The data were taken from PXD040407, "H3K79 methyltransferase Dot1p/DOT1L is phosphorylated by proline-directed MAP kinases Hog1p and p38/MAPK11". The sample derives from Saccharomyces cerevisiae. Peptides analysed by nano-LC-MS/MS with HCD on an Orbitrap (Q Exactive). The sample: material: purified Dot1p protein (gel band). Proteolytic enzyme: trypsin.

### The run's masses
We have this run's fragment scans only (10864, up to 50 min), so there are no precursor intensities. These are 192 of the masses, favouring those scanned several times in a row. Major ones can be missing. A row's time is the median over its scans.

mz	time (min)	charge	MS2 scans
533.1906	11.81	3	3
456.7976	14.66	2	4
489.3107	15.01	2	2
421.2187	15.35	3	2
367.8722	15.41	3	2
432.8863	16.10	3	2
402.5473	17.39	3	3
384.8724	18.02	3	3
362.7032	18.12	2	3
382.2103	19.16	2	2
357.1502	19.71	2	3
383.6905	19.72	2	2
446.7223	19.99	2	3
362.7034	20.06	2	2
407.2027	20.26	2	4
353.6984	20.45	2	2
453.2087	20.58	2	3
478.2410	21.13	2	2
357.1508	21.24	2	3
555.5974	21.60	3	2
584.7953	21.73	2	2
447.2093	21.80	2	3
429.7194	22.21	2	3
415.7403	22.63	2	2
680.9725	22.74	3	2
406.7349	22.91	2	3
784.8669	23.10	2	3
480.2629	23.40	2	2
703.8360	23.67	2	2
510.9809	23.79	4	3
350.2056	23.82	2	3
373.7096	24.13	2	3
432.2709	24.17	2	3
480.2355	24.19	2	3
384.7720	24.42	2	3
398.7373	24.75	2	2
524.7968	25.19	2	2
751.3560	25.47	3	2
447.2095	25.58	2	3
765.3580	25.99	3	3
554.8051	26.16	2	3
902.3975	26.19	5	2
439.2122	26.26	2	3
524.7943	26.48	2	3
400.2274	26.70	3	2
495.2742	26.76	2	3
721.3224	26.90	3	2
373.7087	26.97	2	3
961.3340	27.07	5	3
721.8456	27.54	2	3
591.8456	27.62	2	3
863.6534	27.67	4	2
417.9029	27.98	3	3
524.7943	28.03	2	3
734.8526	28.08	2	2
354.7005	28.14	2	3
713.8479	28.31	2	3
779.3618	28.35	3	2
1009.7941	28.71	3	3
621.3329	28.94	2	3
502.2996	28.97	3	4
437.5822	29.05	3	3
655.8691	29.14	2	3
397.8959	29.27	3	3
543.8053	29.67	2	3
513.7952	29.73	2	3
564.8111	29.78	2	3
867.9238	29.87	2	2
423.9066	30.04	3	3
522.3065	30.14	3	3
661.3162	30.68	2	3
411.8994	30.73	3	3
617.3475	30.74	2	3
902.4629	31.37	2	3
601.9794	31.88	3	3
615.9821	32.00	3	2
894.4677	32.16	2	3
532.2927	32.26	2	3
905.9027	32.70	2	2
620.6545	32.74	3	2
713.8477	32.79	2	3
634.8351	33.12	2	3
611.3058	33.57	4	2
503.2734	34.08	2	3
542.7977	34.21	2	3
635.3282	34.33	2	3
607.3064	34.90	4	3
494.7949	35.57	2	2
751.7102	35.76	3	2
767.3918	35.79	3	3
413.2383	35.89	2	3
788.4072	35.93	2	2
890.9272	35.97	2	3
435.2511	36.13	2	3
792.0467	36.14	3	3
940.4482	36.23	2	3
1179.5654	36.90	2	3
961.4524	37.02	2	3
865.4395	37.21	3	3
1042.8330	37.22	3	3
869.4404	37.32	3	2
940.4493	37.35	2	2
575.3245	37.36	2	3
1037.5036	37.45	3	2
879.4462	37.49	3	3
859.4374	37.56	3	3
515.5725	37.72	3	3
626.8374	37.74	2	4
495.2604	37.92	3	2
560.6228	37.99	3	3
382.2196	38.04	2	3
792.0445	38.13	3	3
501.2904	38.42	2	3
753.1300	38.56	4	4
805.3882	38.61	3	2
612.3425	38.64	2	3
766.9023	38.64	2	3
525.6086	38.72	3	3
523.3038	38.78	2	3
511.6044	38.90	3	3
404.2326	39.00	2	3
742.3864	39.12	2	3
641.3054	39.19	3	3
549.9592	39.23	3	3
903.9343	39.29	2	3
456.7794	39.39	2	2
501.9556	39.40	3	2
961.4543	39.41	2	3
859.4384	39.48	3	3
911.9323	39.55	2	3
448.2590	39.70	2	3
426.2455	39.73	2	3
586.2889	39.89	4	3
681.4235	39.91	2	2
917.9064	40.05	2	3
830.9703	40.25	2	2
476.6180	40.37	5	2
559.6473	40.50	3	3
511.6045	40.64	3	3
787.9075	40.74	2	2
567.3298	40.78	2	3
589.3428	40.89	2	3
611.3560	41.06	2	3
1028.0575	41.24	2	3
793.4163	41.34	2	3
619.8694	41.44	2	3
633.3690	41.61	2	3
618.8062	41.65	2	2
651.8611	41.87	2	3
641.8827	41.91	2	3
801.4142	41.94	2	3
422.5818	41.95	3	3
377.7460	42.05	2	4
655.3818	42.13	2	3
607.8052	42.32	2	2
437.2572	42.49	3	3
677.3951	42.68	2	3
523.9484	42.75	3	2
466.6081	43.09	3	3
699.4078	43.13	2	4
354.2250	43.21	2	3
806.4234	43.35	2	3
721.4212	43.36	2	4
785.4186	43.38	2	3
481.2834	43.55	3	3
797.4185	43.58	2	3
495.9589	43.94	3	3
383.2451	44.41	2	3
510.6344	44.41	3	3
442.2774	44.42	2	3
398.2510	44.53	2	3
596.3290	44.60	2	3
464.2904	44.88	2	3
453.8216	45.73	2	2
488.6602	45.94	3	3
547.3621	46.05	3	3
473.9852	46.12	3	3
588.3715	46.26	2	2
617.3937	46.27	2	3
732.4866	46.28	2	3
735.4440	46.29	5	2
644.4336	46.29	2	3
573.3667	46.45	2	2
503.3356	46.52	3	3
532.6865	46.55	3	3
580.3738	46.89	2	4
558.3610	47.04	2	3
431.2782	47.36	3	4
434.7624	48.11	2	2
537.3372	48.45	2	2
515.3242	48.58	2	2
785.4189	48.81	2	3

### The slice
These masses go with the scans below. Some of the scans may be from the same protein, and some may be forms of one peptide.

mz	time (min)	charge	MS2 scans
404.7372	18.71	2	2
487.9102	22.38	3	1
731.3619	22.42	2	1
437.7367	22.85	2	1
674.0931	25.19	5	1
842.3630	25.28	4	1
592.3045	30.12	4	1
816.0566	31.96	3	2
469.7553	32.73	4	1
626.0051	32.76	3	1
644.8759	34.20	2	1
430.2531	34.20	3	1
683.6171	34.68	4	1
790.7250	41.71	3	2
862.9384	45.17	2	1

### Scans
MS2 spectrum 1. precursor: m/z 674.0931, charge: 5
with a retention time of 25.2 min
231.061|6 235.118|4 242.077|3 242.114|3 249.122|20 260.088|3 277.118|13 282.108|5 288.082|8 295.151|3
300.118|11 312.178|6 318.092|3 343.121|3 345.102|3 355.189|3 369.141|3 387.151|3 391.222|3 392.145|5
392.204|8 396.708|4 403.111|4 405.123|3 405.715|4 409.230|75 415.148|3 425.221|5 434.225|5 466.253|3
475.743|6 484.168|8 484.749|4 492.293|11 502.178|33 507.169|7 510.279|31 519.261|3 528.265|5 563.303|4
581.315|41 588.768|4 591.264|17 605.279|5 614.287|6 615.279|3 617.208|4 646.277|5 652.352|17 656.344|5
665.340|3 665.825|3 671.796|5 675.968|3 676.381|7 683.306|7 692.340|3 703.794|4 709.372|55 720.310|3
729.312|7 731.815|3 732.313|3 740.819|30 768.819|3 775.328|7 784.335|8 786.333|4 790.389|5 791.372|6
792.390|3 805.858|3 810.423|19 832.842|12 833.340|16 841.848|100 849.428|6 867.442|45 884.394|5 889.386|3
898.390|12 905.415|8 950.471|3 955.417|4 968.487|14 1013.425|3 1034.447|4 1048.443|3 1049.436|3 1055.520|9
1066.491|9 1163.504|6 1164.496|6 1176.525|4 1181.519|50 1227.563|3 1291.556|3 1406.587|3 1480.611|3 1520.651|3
Putative peptide: FEDDKRFQDPSDSDLNDDGDSTGTGAATPHR 99%
Peak annotations:
231.06: internal-DD
235.12: internal-PH
242.08: internal-GDS-H2O
249.12: a2
260.09: internal-GDS
277.12: b2
282.11: internal-DPS-H2O
288.08: internal-DDG
295.15: y2-NH3
300.12: internal-DPS
312.18: y2
318.09: internal-DSD
345.10: internal-NDD
355.19: y7²⁺
387.15: internal-PSDS
391.22: y3-H2O
392.15: b3
392.20: y3-NH3
396.71: y8-H2O²⁺
403.11: internal-DDGD
405.12: internal-SDSD
405.72: y8²⁺
409.23: y3
415.15: internal-DPSD
425.22: y9-H2O²⁺
434.23: y9²⁺
475.74: y10-H2O²⁺
484.75: y10²⁺
502.18: internal-PSDSD
507.17: b4
510.28: y4
519.26: y11-H2O²⁺
528.27: y11²⁺
563.30: y5-H2O
581.32: y5
591.26: b9²⁺
605.28: y13-H2O²⁺
614.29: y13²⁺
652.35: y6
671.80: y14²⁺
683.31: b11²⁺
692.34: y7-NH3
709.37: y7
720.31: y15-H2O²⁺
729.31: y15²⁺
731.82: b12-H2O²⁺
732.31: b12-NH3²⁺
740.82: b12²⁺
775.33: b13-H2O²⁺
784.34: b13²⁺
786.33: y16²⁺
791.37: b6
810.42: y8
832.84: b14-H2O²⁺
833.34: b14-NH3²⁺
841.85: b14²⁺
849.43: y9-H2O
867.44: y9
889.39: b15-H2O²⁺
898.39: b15²⁺
950.47: y10-H2O
955.42: b16²⁺
968.49: y10
1055.52: y11
1066.49: b8
1163.50: b9-H2O
1164.50: b9-NH3
1181.52: b9
1227.56: y13

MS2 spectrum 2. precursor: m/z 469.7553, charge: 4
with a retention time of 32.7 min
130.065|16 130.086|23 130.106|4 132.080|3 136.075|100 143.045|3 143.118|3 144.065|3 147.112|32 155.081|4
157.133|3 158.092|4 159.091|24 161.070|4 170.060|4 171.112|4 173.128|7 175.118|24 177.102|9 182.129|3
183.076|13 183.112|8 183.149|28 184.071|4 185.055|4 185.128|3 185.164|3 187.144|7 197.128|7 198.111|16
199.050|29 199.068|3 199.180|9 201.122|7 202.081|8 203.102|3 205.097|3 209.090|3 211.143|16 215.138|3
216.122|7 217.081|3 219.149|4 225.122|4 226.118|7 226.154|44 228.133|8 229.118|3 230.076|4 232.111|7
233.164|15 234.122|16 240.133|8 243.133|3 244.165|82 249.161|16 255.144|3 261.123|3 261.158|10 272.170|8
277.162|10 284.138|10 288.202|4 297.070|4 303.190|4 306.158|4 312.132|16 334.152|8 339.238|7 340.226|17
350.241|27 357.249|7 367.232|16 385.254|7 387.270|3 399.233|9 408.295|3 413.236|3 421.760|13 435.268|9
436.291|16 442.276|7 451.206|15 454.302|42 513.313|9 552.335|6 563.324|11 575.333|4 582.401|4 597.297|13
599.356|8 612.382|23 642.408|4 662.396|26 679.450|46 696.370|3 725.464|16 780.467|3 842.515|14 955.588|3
Putative peptide: NDTEKWFLYPKPLPK 99%
Peak annotations:
130.09: y1-NH3
136.08: immonium Y
147.11: y1
159.09: immonium W
202.08: a2
226.15: y2-H2O
230.08: b2
244.17: y2
339.24: y3-H2O
340.23: y6²⁺
357.25: y3
421.76: y7²⁺
436.29: y4-H2O
454.30: y4
575.33: internal-KWFL
582.40: y5
679.45: y6
842.52: y7
955.59: y8

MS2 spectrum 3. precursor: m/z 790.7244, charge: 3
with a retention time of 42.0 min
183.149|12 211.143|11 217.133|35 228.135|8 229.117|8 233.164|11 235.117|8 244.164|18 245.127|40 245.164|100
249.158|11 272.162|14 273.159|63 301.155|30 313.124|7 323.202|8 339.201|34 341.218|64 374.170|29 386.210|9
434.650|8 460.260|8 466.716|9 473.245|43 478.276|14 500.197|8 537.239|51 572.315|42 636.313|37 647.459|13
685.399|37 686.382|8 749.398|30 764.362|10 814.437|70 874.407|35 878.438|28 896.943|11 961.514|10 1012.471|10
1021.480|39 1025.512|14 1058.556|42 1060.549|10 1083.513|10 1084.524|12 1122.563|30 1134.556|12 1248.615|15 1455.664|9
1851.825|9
Putative peptide: TGEETKDLFINPFELVSQM[+15.9949]R 90%
Peak annotations:
374.17: internal-PFE
473.25: y4-CH4SO
500.20: b5-H2O
537.24: y4
572.32: y5-CH4SO
636.31: y5
685.40: y6-CH4SO
749.40: y6
814.44: y7-CH4SO
874.41: b8
878.44: y7
961.51: y8-CH4SO
1021.48: b9
1025.51: y8
1058.56: y9-CH4SO
1122.56: y9
1134.56: b10
1248.62: b11

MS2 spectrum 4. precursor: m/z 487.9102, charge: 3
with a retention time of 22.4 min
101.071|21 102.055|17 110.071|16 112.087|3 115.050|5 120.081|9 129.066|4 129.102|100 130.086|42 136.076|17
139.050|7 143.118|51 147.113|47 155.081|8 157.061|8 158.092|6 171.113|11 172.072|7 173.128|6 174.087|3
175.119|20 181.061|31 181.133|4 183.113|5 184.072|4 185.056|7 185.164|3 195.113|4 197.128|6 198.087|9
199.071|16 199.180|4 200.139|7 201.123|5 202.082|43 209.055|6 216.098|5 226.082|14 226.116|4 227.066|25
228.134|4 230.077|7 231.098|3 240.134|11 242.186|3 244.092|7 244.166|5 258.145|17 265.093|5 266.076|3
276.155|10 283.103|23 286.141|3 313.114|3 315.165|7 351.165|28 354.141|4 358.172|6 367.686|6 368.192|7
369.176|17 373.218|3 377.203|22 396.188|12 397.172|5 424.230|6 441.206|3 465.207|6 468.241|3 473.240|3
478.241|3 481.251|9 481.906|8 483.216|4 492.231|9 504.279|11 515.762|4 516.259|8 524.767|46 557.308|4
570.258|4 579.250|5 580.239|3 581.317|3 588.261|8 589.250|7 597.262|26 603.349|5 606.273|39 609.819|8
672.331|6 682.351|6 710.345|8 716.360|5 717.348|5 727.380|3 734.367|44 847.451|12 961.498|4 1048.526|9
Putative peptide: QDGISNIKNDTEK 99%
Peak annotations:
101.07: a1
102.06: immonium E
129.10: y1-H2O
130.09: y1-NH3
143.12: internal-GI-CO
147.11: y1
171.11: internal-GI
173.13: internal-IS-CO
174.09: internal-SN-CO
183.11: internal-IS-H2O
184.07: internal-SN-H2O
200.14: internal-NI-CO
201.12: internal-IS
202.08: internal-SN
216.10: a2
226.08: b2-H2O
227.07: b2-NH3
228.13: internal-NI
230.08: internal-ND
231.10: internal-TE
242.19: internal-IK
244.09: b2
258.15: y2-H2O
276.16: y2
283.10: b3-H2O
286.14: internal-DGI
315.17: internal-ISN
358.17: internal-KND
367.69: y6²⁺
377.20: y3
396.19: b4-H2O
397.17: b4-NH3
424.23: y7²⁺
481.25: y8²⁺
481.91: parent-H2O³⁺
483.22: b5-H2O
492.23: y4
515.76: y9-H2O²⁺
516.26: y9-NH3²⁺
524.77: y9²⁺
588.26: y5-H2O
589.25: y5-NH3
597.26: b6-H2O
606.27: y5
609.82: y11²⁺
710.35: b7-H2O
716.36: y6-H2O
717.35: y6-NH3
734.37: y6
847.45: y7
961.50: y8
1048.53: y9

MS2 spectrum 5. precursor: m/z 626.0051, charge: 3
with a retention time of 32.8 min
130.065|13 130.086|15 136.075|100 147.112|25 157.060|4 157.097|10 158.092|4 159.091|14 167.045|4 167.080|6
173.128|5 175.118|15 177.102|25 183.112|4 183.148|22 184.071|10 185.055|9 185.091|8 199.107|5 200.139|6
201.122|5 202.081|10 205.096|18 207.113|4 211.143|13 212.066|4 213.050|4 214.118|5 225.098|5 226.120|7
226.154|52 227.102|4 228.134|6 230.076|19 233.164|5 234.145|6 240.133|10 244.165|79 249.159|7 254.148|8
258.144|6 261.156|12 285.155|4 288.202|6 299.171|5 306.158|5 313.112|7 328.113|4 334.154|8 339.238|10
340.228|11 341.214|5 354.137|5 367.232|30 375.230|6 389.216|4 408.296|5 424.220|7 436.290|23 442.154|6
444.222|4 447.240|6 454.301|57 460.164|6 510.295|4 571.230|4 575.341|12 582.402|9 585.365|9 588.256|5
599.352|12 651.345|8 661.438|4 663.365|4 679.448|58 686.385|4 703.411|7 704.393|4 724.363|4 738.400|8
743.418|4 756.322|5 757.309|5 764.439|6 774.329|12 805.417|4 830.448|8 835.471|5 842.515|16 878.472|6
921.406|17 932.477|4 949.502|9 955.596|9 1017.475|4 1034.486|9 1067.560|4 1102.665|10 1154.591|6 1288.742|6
The same neutral mass as scan 2, at another charge and at about the same time. Recurring here: scan 2's y1, y2, y4, y5, y6, y6²⁺, y7 and y8.
Putative peptide: NDTEKWFLYPKPLPK 99%
Peak annotations:
130.09: y1-NH3
136.08: immonium Y
147.11: y1
159.09: immonium W
183.15: internal-PL-CO
202.08: a2
211.14: internal-PL
212.07: b2-H2O
213.05: b2-NH3
226.15: y2-H2O
230.08: b2
240.13: internal-EK-H2O
244.17: y2
258.14: internal-EK
306.16: internal-WF-CO
313.11: b3-H2O
334.15: internal-WF
339.24: y3-H2O
340.23: y6²⁺
389.22: internal-YPK
424.22: internal-FLY
436.29: y4-H2O
442.15: b4-H2O
444.22: internal-EKW
447.24: internal-WFL
454.30: y4
460.16: b4
571.23: b5-NH3
582.40: y5
588.26: b5
679.45: y6
756.32: b6-H2O
757.31: b6-NH3
764.44: y12-H2O²⁺
774.33: b6
842.52: y7
921.41: b7
955.60: y8
1017.48: b8-NH3
1034.49: b8
1102.67: y9
1288.74: y10

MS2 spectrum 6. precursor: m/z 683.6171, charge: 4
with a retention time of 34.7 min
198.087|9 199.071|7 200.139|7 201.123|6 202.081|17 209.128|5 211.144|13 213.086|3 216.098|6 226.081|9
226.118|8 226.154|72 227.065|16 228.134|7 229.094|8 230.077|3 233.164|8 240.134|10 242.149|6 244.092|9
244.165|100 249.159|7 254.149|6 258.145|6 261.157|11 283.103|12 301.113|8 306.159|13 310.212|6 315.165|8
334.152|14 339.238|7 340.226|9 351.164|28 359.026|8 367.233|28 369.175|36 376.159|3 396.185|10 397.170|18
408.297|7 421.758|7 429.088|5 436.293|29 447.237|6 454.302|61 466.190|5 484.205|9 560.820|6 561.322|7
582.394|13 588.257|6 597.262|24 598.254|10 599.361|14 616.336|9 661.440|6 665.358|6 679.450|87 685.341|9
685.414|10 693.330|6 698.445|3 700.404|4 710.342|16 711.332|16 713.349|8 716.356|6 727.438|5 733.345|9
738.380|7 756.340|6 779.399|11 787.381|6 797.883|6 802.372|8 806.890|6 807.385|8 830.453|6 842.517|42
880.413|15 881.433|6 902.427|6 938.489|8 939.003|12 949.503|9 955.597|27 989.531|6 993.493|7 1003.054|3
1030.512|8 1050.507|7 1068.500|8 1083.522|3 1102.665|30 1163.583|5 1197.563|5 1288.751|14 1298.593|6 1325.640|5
Against scan 5, this peptide measures about 855.45 Da heavier. Recurring here: scan 5's y4, y5, y6, y6²⁺, y7, y8, y9 and y10.
Putative peptide: QDGISNIKNDTEKWFLYPKPLPK 99%
Peak annotations:
200.14: internal-NI-CO
201.12: internal-IS
202.08: internal-SN
211.14: internal-PL
216.10: a2
226.08: b2-H2O
226.15: y2-H2O
227.07: b2-NH3
228.13: internal-NI
230.08: internal-ND
233.16: internal-FL-CO
240.13: internal-EK-H2O
244.09: b2
244.17: y2
258.15: internal-EK
261.16: internal-FL
283.10: b3-H2O
301.11: b3
306.16: internal-WF-CO
315.17: internal-ISN
334.15: internal-WF
339.24: y3-H2O
340.23: y6²⁺
396.19: b4-H2O
397.17: b4-NH3
421.76: y7²⁺
436.29: y4-H2O
447.24: internal-WFL
454.30: y4
484.21: b5-NH3
582.39: y5
597.26: b6-H2O
679.45: y6
700.40: y11-NH3²⁺
710.34: b7-H2O
711.33: b7-NH3
713.35: b13-H2O²⁺
806.89: b14-NH3²⁺
807.39: b14-NH3²⁺+i
842.52: y7
880.41: b15-NH3²⁺
955.60: y8
1068.50: b10-NH3
1102.67: y9
1288.75: y10
1298.59: b12-NH3

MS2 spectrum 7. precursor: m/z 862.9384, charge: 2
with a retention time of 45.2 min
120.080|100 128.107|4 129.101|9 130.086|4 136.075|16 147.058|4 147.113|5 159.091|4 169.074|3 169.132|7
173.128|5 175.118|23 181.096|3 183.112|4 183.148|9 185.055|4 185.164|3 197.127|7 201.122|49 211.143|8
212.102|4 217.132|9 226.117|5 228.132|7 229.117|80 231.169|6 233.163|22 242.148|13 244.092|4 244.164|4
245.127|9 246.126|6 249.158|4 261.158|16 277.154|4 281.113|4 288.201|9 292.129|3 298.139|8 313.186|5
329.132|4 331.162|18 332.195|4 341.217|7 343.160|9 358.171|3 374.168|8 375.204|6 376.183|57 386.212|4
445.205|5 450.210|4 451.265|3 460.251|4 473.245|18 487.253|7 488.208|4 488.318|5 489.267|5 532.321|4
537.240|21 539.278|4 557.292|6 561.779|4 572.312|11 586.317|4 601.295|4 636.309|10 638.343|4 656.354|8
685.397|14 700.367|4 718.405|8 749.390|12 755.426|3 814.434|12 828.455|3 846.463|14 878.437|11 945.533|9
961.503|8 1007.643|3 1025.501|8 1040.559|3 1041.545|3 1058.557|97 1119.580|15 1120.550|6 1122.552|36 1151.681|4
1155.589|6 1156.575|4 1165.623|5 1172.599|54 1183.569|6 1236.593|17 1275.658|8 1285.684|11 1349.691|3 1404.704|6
Compared with scan 3, this peptide measures about 645.29 Da lighter. Shared peaks include scan 3's y4, y5, y6, y7, y8 and y9. Moved by the same mass: that scan's b8 to 229.12 (b2 here), b9 to 376.18 (b3 here), b10 to 489.27 (b4 here).
Putative peptide: DLFINPFELVSQM[+15.9949]R 99%
Peak annotations:
120.08: immonium F
175.12: y1
201.12: a2
229.12: b2
358.17: b3-H2O
374.17: internal-PFE
376.18: b3
386.21: y3-CH4SO
450.21: y3
473.25: y4-CH4SO
487.25: internal-PFEL
488.21: internal-NPFE
489.27: b4
537.24: y4
561.78: y9²⁺
572.31: y5-CH4SO
586.32: internal-PFELV
636.31: y5
685.40: y6-CH4SO
700.37: b6
749.39: y6
814.43: y7-CH4SO
878.44: y7
961.50: y8-CH4SO
1025.50: y8
1058.56: y9-CH4SO
1122.55: y9
1172.60: y10-CH4SO
1236.59: y10
1275.66: b11
1285.68: y11-CH4SO
1349.69: y11

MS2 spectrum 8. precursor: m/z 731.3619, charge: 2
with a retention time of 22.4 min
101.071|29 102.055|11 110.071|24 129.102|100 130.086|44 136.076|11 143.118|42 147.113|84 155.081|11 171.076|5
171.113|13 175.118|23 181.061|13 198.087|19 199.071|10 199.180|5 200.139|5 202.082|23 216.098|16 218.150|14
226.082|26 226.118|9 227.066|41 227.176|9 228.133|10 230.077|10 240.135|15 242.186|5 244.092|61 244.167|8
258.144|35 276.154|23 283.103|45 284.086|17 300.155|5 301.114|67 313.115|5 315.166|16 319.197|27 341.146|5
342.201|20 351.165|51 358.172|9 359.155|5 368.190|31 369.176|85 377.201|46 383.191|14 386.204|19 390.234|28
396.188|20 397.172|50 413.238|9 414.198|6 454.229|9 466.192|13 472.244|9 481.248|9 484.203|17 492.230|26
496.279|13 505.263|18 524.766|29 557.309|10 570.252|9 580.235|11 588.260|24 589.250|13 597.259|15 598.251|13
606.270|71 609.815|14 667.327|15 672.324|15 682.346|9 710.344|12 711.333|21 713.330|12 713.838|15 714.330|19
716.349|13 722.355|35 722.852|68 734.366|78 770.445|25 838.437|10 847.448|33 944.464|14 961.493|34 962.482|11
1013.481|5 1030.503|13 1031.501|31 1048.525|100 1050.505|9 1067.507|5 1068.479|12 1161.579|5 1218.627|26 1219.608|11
Same neutral mass as scan 4, at another charge and at about the same time. Recurring here: that scan's y5, y6, y7, y8, y8²⁺, y9, y9²⁺ and y11²⁺.
Putative peptide: QDGISNIKNDTEK 99%
Peak annotations:
101.07: a1
102.06: immonium E
129.10: y1-H2O
130.09: y1-NH3
143.12: internal-GI-CO
147.11: y1
171.11: internal-GI
200.14: internal-NI-CO
202.08: internal-SN
216.10: a2
226.08: b2-H2O
227.07: b2-NH3
228.13: internal-NI
230.08: internal-ND
242.19: internal-IK
244.09: b2
258.14: y2-H2O
276.15: y2
283.10: b3-H2O
284.09: b3-NH3
301.11: b3
315.17: internal-ISN
358.17: internal-KND
377.20: y3
386.20: a4
396.19: b4-H2O
397.17: b4-NH3
414.20: b4
472.24: y8-H2O²⁺
481.25: y8²⁺
484.20: b5-NH3
492.23: y4
524.77: y9²⁺
588.26: y5-H2O
589.25: y5-NH3
597.26: b6-H2O
598.25: b6-NH3
606.27: y5
609.82: y11²⁺
667.33: y12²⁺
710.34: b7-H2O
711.33: b7-NH3
716.35: y6-H2O
722.36: parent-H2O²⁺
722.85: parent-NH3²⁺
734.37: y6
838.44: b8-H2O
847.45: y7
944.46: y8-NH3
961.49: y8
1030.50: y9-H2O
1031.50: y9-NH3
1048.53: y9
1067.51: b10-H2O
1218.63: y11

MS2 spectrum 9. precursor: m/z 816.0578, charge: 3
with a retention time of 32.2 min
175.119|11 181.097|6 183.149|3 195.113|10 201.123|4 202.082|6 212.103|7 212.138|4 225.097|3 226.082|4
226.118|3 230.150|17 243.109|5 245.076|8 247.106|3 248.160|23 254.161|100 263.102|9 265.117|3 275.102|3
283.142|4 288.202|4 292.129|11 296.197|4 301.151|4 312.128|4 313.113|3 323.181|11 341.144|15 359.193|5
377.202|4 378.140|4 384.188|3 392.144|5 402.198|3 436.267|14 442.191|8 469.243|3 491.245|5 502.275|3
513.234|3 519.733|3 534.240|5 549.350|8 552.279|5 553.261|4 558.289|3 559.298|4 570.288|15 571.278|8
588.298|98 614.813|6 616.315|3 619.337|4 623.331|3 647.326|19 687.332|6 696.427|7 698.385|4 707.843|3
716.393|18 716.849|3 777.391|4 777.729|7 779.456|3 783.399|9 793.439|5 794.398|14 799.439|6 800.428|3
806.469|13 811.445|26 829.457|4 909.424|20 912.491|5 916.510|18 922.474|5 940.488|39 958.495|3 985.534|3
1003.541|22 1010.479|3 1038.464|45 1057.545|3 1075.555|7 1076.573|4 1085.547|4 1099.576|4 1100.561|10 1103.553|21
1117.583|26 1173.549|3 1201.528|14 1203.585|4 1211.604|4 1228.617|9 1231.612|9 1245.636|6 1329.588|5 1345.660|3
Putative peptide: RPS[+79.9663]LLFDEYQNSVTKPNETK 98%
Peak annotations:
201.12: internal-VT
202.08: internal-NS
212.10: internal-PN
230.15: y2-H2O
243.11: internal-QN
245.08: internal-DE
248.16: y2
254.16: b2
263.10: internal-FD
283.14: internal-NSV-H2O
292.13: internal-YQ
301.15: internal-NSV
323.18: b3-H3PO4
341.14: internal-PNE
359.19: y3-H2O
377.20: y3
378.14: internal-PS[+79.9663]L
392.14: internal-FDE
402.20: internal-NSVT
436.27: b4-H3PO4
442.19: internal-PNET
469.24: internal-KPNE
491.25: y4
502.28: y9²⁺
519.73: b8²⁺
534.24: b4
549.35: b5-H3PO4
552.28: b9-H3PO4²⁺
559.30: y10²⁺
570.29: y5-H2O
588.30: y5
614.81: y11-NH3²⁺
623.33: y11²⁺
647.33: b5
698.39: y6-H2O
716.39: y6
716.85: b12-H3PO4²⁺
783.40: parent-H3PO4³⁺
794.40: b6
811.45: b7-H3PO4
909.42: b7
916.51: y8
940.49: b8-H3PO4
985.53: y9-H2O
1003.54: y9
1038.46: b8
1099.58: y10-H2O
1100.56: y10-NH3
1103.55: b9-H3PO4
1117.58: y10
1201.53: b9
1228.62: y11-NH3
1231.61: b10-H3PO4
1245.64: y11
1329.59: b10
1345.66: b11-H3PO4

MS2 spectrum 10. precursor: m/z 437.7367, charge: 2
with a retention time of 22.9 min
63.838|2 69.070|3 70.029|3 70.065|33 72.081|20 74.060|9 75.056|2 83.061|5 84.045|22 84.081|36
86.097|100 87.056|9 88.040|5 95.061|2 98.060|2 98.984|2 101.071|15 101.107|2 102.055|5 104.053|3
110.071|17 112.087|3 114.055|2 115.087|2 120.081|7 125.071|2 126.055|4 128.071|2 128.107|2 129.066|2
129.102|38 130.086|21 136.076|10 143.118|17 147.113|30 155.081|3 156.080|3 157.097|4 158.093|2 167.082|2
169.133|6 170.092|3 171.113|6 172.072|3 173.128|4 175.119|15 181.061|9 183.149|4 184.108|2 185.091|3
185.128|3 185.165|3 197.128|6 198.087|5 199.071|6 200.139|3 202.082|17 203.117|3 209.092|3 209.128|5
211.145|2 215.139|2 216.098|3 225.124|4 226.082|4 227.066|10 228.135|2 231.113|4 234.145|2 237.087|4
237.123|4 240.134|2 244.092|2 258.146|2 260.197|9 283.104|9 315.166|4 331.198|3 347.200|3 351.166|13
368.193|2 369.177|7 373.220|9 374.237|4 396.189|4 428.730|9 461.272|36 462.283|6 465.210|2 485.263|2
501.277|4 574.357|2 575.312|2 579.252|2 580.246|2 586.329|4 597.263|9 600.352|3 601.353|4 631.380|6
Relative to scan 4, this peptide measures about 587.25 Da lighter. The peaks in common include scan 4's b2 and y1. Shifted by that mass: scan 4's y7 to 260.20 (y2 here), y8 to 374.24 (y3 here), y9 to 461.27 (y4 here).
Putative peptide: QDGISNIK 95%
Peak annotations:
84.05: immonium Q-NH3
84.08: immonium K-NH3
86.10: immonium L/I
87.06: immonium N
88.04: immonium D
101.07: a1
101.11: immonium K
129.10: y1-H2O
130.09: y1-NH3
147.11: y1
216.10: a2
226.08: b2-H2O
227.07: b2-NH3
240.13: internal-GIS-H2O
244.09: b2
258.15: internal-GIS
260.20: y2
283.10: b3-H2O
315.17: internal-ISN
374.24: y3
396.19: b4-H2O
428.73: parent-H2O²⁺
461.27: y4
574.36: y5
597.26: b6-H2O
631.38: y6

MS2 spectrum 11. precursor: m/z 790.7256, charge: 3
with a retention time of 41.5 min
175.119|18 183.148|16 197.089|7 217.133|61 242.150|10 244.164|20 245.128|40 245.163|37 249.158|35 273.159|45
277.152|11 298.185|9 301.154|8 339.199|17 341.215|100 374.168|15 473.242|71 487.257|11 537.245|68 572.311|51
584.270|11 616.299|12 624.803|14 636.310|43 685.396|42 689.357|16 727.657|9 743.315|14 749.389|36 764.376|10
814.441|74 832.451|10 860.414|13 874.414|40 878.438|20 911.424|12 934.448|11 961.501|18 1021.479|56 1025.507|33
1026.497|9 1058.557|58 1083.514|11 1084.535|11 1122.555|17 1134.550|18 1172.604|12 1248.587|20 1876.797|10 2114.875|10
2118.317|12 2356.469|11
The same precursor as scan 3. Shared peaks include scan 3's b10, b11, y4, y5, y6, y7, y8 and y9.
Putative peptide: TGEETKDLFINPFELVSQM[+15.9949]R 99%
Peak annotations:
175.12: y1
374.17: internal-PFE
473.24: y4-CH4SO
537.25: y4
572.31: y5-CH4SO
616.30: b11-NH3²⁺
624.80: b11²⁺
636.31: y5
685.40: y6-CH4SO
743.32: b7-H2O
749.39: y6
814.44: y7-CH4SO
860.41: y7-H2O
874.41: b8
878.44: y7
961.50: y8-CH4SO
1021.48: b9
1025.51: y8
1058.56: y9-CH4SO
1122.56: y9
1134.55: b10
1172.60: y10-CH4SO
1248.59: b11

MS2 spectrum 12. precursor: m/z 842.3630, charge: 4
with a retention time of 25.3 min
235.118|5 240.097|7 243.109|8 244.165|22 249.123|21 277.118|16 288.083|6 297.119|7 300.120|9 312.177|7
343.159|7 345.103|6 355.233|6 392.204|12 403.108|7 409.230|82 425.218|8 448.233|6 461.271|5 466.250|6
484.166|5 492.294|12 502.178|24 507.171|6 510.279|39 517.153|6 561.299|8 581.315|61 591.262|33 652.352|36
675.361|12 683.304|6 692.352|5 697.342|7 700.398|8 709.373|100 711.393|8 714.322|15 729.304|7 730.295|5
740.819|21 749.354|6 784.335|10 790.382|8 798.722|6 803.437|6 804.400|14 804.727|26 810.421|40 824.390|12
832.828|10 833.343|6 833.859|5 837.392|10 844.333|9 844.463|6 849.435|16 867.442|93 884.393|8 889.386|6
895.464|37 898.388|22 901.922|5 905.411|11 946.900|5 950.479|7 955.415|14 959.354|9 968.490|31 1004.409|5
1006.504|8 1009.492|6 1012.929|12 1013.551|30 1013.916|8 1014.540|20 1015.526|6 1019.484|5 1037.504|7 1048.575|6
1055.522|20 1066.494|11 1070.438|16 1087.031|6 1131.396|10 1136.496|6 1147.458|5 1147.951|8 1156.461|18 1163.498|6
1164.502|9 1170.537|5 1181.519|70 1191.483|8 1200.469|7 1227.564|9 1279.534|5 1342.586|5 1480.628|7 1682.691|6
Same neutral mass as scan 1, at another charge and at about the same time. The peaks in common include scan 1's y5, y6, y7, y8, y9, y10, y11 and y13.
Putative peptide: FEDDKRFQDPSDSDLNDDGDSTGTGAATPHR 99%
Peak annotations:
235.12: internal-PH
249.12: a2
277.12: b2
288.08: internal-DDG
300.12: internal-DPS
312.18: y2
343.16: internal-DLN
345.10: internal-NDD
392.20: y3-NH3
403.11: internal-DDGD
409.23: y3
425.22: y9-H2O²⁺
502.18: internal-PSDSD
507.17: b4
510.28: y4
581.32: y5
591.26: b9²⁺
652.35: y6
683.30: b11²⁺
692.35: y7-NH3
709.37: y7
740.82: b12²⁺
784.34: b13²⁺
810.42: y8
833.34: b14-NH3²⁺
849.44: y9-H2O
867.44: y9
889.39: b15-H2O²⁺
898.39: b15²⁺
946.90: b16-NH3²⁺
950.48: y10-H2O
955.42: b16²⁺
968.49: y10
1004.41: b17-NH3²⁺
1012.93: b17²⁺
1037.50: y11-H2O
1055.52: y11
1066.49: b8
1070.44: b18²⁺
1147.46: b20-H2O²⁺
1147.95: b20-NH3²⁺
1156.46: b20²⁺
1164.50: b9-NH3
1170.54: y12
1181.52: b9
1227.56: y13
1279.53: y25-H2O²⁺
1342.59: y14
1480.63: b12
1682.69: b14

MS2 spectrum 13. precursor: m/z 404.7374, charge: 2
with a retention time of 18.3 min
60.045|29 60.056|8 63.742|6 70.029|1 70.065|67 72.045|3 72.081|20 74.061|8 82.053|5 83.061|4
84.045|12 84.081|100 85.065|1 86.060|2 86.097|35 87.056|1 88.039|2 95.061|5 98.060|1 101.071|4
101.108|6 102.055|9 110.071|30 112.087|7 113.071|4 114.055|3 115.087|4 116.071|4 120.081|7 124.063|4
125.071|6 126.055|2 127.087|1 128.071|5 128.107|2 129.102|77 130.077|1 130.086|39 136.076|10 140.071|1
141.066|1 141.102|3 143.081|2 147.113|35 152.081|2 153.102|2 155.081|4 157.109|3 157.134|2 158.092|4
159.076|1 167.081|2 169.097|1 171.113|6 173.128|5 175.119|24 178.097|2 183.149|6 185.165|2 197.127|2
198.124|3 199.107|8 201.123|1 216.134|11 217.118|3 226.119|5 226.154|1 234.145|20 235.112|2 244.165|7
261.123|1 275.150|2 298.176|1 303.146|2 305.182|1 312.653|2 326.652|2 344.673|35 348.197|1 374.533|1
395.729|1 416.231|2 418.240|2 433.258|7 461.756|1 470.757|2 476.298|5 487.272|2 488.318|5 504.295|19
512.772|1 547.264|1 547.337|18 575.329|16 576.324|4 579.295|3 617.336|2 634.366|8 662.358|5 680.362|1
Putative peptide: RYIAASK 90%
Peak annotations:
60.05: immonium S
84.08: immonium K-NH3
86.10: immonium L/I
101.11: immonium K
112.09: immonium R-NH3
129.10: y1-H2O
130.09: y1-NH3
136.08: immonium Y
147.11: y1
216.13: y2-H2O
217.12: y2-NH3
234.15: y2
303.15: b2-NH3
305.18: y3
395.73: parent-H2O²⁺
416.23: b3-NH3
433.26: b3
476.30: a4
504.30: b4
547.34: a5
575.33: b5
634.37: a6
662.36: b6

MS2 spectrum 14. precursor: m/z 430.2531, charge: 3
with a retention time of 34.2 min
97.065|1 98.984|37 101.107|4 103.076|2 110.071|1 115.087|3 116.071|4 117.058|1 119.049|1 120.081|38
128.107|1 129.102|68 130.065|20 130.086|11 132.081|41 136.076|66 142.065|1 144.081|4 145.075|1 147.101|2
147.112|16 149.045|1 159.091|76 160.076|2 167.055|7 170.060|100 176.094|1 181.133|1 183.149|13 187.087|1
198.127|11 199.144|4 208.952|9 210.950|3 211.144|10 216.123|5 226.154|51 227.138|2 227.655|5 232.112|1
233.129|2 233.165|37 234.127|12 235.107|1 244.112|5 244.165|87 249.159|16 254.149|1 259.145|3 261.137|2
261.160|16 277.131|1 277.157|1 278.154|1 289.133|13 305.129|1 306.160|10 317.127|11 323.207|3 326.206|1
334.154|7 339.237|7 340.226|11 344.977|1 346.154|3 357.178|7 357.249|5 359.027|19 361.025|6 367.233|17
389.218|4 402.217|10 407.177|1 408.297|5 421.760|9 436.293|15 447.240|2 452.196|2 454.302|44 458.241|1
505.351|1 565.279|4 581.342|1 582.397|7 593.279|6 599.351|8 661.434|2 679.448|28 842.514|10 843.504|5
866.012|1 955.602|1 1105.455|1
Relative to scan 2, this peptide measures about 587.25 Da lighter. The peaks in common include scan 2's y3, y4, y5, y6, y6²⁺, y7, y7²⁺ and y8.
Putative peptide: WFLYPKPLPK 99%
Peak annotations:
101.11: immonium K
120.08: immonium F
129.10: y1-H2O
130.09: y1-NH3
136.08: immonium Y
147.11: y1
159.09: immonium W
226.15: y2-H2O
227.14: y2-NH3
227.66: y4²⁺
244.17: y2
306.16: a2
323.21: internal-PKP
334.15: b2
339.24: y3-H2O
340.23: y6²⁺
357.25: y3
389.22: internal-YPK
421.76: y7²⁺
436.29: y4-H2O
447.24: b3
454.30: y4
458.24: b7-NH3²⁺
582.40: y5
679.45: y6
842.51: y7
955.60: y8

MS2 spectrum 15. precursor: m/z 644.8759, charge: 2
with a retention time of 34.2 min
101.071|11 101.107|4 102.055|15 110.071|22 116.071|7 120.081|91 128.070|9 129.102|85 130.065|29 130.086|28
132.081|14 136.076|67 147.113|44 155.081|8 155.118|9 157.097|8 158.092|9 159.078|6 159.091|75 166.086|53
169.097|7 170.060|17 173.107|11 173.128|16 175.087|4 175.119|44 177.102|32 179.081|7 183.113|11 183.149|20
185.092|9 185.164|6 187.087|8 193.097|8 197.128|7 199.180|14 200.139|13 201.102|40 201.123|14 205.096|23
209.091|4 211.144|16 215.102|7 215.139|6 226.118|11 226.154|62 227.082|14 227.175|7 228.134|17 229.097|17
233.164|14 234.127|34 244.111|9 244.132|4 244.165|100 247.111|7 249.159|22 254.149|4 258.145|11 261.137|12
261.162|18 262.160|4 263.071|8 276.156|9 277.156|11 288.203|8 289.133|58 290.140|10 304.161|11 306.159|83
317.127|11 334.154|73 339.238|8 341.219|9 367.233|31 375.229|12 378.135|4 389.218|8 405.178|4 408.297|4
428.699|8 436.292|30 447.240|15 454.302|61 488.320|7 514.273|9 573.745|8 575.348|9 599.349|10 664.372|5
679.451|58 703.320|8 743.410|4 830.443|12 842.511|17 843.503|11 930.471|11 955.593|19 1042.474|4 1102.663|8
Same neutral mass as scan 14, in a different charge state and at about the same time. The peaks in common include that scan's b2, b3, y1, y2, y4, y6, y7 and y8.
Putative peptide: WFLYPKPLPK 99%
Peak annotations:
101.11: immonium K
120.08: immonium F
129.10: y1-H2O
130.09: y1-NH3
136.08: immonium Y
147.11: y1
159.09: immonium W
226.15: y2-H2O
244.17: y2
306.16: a2
334.15: b2
339.24: y3-H2O
389.22: internal-YPK
436.29: y4-H2O
447.24: b3
454.30: y4
679.45: y6
842.51: y7
955.59: y8
1102.66: y9

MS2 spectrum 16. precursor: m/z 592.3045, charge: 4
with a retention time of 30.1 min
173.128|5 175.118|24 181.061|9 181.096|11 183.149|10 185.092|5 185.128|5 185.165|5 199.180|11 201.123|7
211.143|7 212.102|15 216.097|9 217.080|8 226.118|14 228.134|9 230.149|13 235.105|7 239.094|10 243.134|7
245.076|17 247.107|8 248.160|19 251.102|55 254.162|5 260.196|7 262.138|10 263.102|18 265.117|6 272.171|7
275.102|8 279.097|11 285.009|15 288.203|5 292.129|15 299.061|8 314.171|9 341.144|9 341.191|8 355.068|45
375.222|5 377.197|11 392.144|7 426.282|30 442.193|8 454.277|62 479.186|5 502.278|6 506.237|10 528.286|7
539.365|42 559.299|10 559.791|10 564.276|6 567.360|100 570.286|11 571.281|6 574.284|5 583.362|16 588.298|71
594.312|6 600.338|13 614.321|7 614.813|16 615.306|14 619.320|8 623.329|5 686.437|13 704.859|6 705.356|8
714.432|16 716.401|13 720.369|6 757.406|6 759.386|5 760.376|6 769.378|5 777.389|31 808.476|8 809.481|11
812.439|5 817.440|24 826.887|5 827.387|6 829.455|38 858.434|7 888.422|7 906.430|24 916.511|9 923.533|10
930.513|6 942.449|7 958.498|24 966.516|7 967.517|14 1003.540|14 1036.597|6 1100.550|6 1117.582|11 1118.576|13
Compared with scan 9, this peptide measures about 79.96 Da lighter. Shared peaks include that scan's y5, y6, y8, y9, y9²⁺, y10, y10²⁺ and y11²⁺. Shifted by that mass: that scan's b4 to 454.28, b5 to 567.36, b6 to 714.43, b7 to 829.46, b8 to 958.50.
Putative peptide: RPSLLFDEYQNSVTKPNETK 99%
Peak annotations:
230.15: y2-H2O
248.16: y2
254.16: b2
341.14: internal-PNE
341.19: b3
377.20: y3
392.14: internal-FDE
426.28: a4
442.19: internal-PNET
454.28: b4
502.28: y9²⁺
539.37: a5
559.30: y10²⁺
567.36: b5
570.29: y5-H2O
571.28: y5-NH3
588.30: y5
614.32: y11-H2O²⁺
614.81: y11-NH3²⁺
623.33: y11²⁺
686.44: a6
704.86: y12²⁺
705.36: y12²⁺+i
714.43: b6
716.40: y6
760.38: y13-H2O²⁺
769.38: y13²⁺
812.44: b7-NH3
817.44: y7
826.89: y14²⁺
827.39: y14²⁺+i
829.46: b7
916.51: y8
958.50: b8
1003.54: y9
1100.55: y10-NH3
1117.58: y10
1118.58: y10+i

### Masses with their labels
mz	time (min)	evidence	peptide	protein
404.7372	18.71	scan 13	RYIAASK	YJL070C
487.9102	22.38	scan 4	QDGISNIKNDTEK	YJL070C
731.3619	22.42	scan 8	QDGISNIKNDTEK	YJL070C
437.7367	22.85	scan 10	QDGISNIK	YJL070C
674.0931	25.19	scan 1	FEDDKRFQDPSDSDLNDDGDSTGTGAATPHR	YJL070C
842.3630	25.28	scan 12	FEDDKRFQDPSDSDLNDDGDSTGTGAATPHR	YJL070C
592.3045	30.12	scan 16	RPSLLFDEYQNSVTKPNETK	YJL070C
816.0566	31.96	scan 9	RPS[+79.9663]LLFDEYQNSVTKPNETK	YJL070C
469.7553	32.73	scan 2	NDTEKWFLYPKPLPK	YJL070C
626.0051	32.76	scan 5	NDTEKWFLYPKPLPK	YJL070C
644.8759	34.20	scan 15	WFLYPKPLPK	YJL070C
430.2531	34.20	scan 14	WFLYPKPLPK	YJL070C
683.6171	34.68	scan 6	QDGISNIKNDTEKWFLYPKPLPK	YJL070C
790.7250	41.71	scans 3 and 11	TGEETKDLFINPFELVSQM[+15.9949]R	YJL070C
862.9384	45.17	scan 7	DLFINPFELVSQM[+15.9949]R	YJL070C

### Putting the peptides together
- Scans 1, 2, 3, 4, 5, 6, 7, 8, 9, 10, 11, 12, 13, 14, 15 and 16: 10 peptides of Inactive deaminase YJL070C (YJL070C, P40361). These scans cover residues 7-26, 114-133, 135-164 and 168-198 of its 888 residues.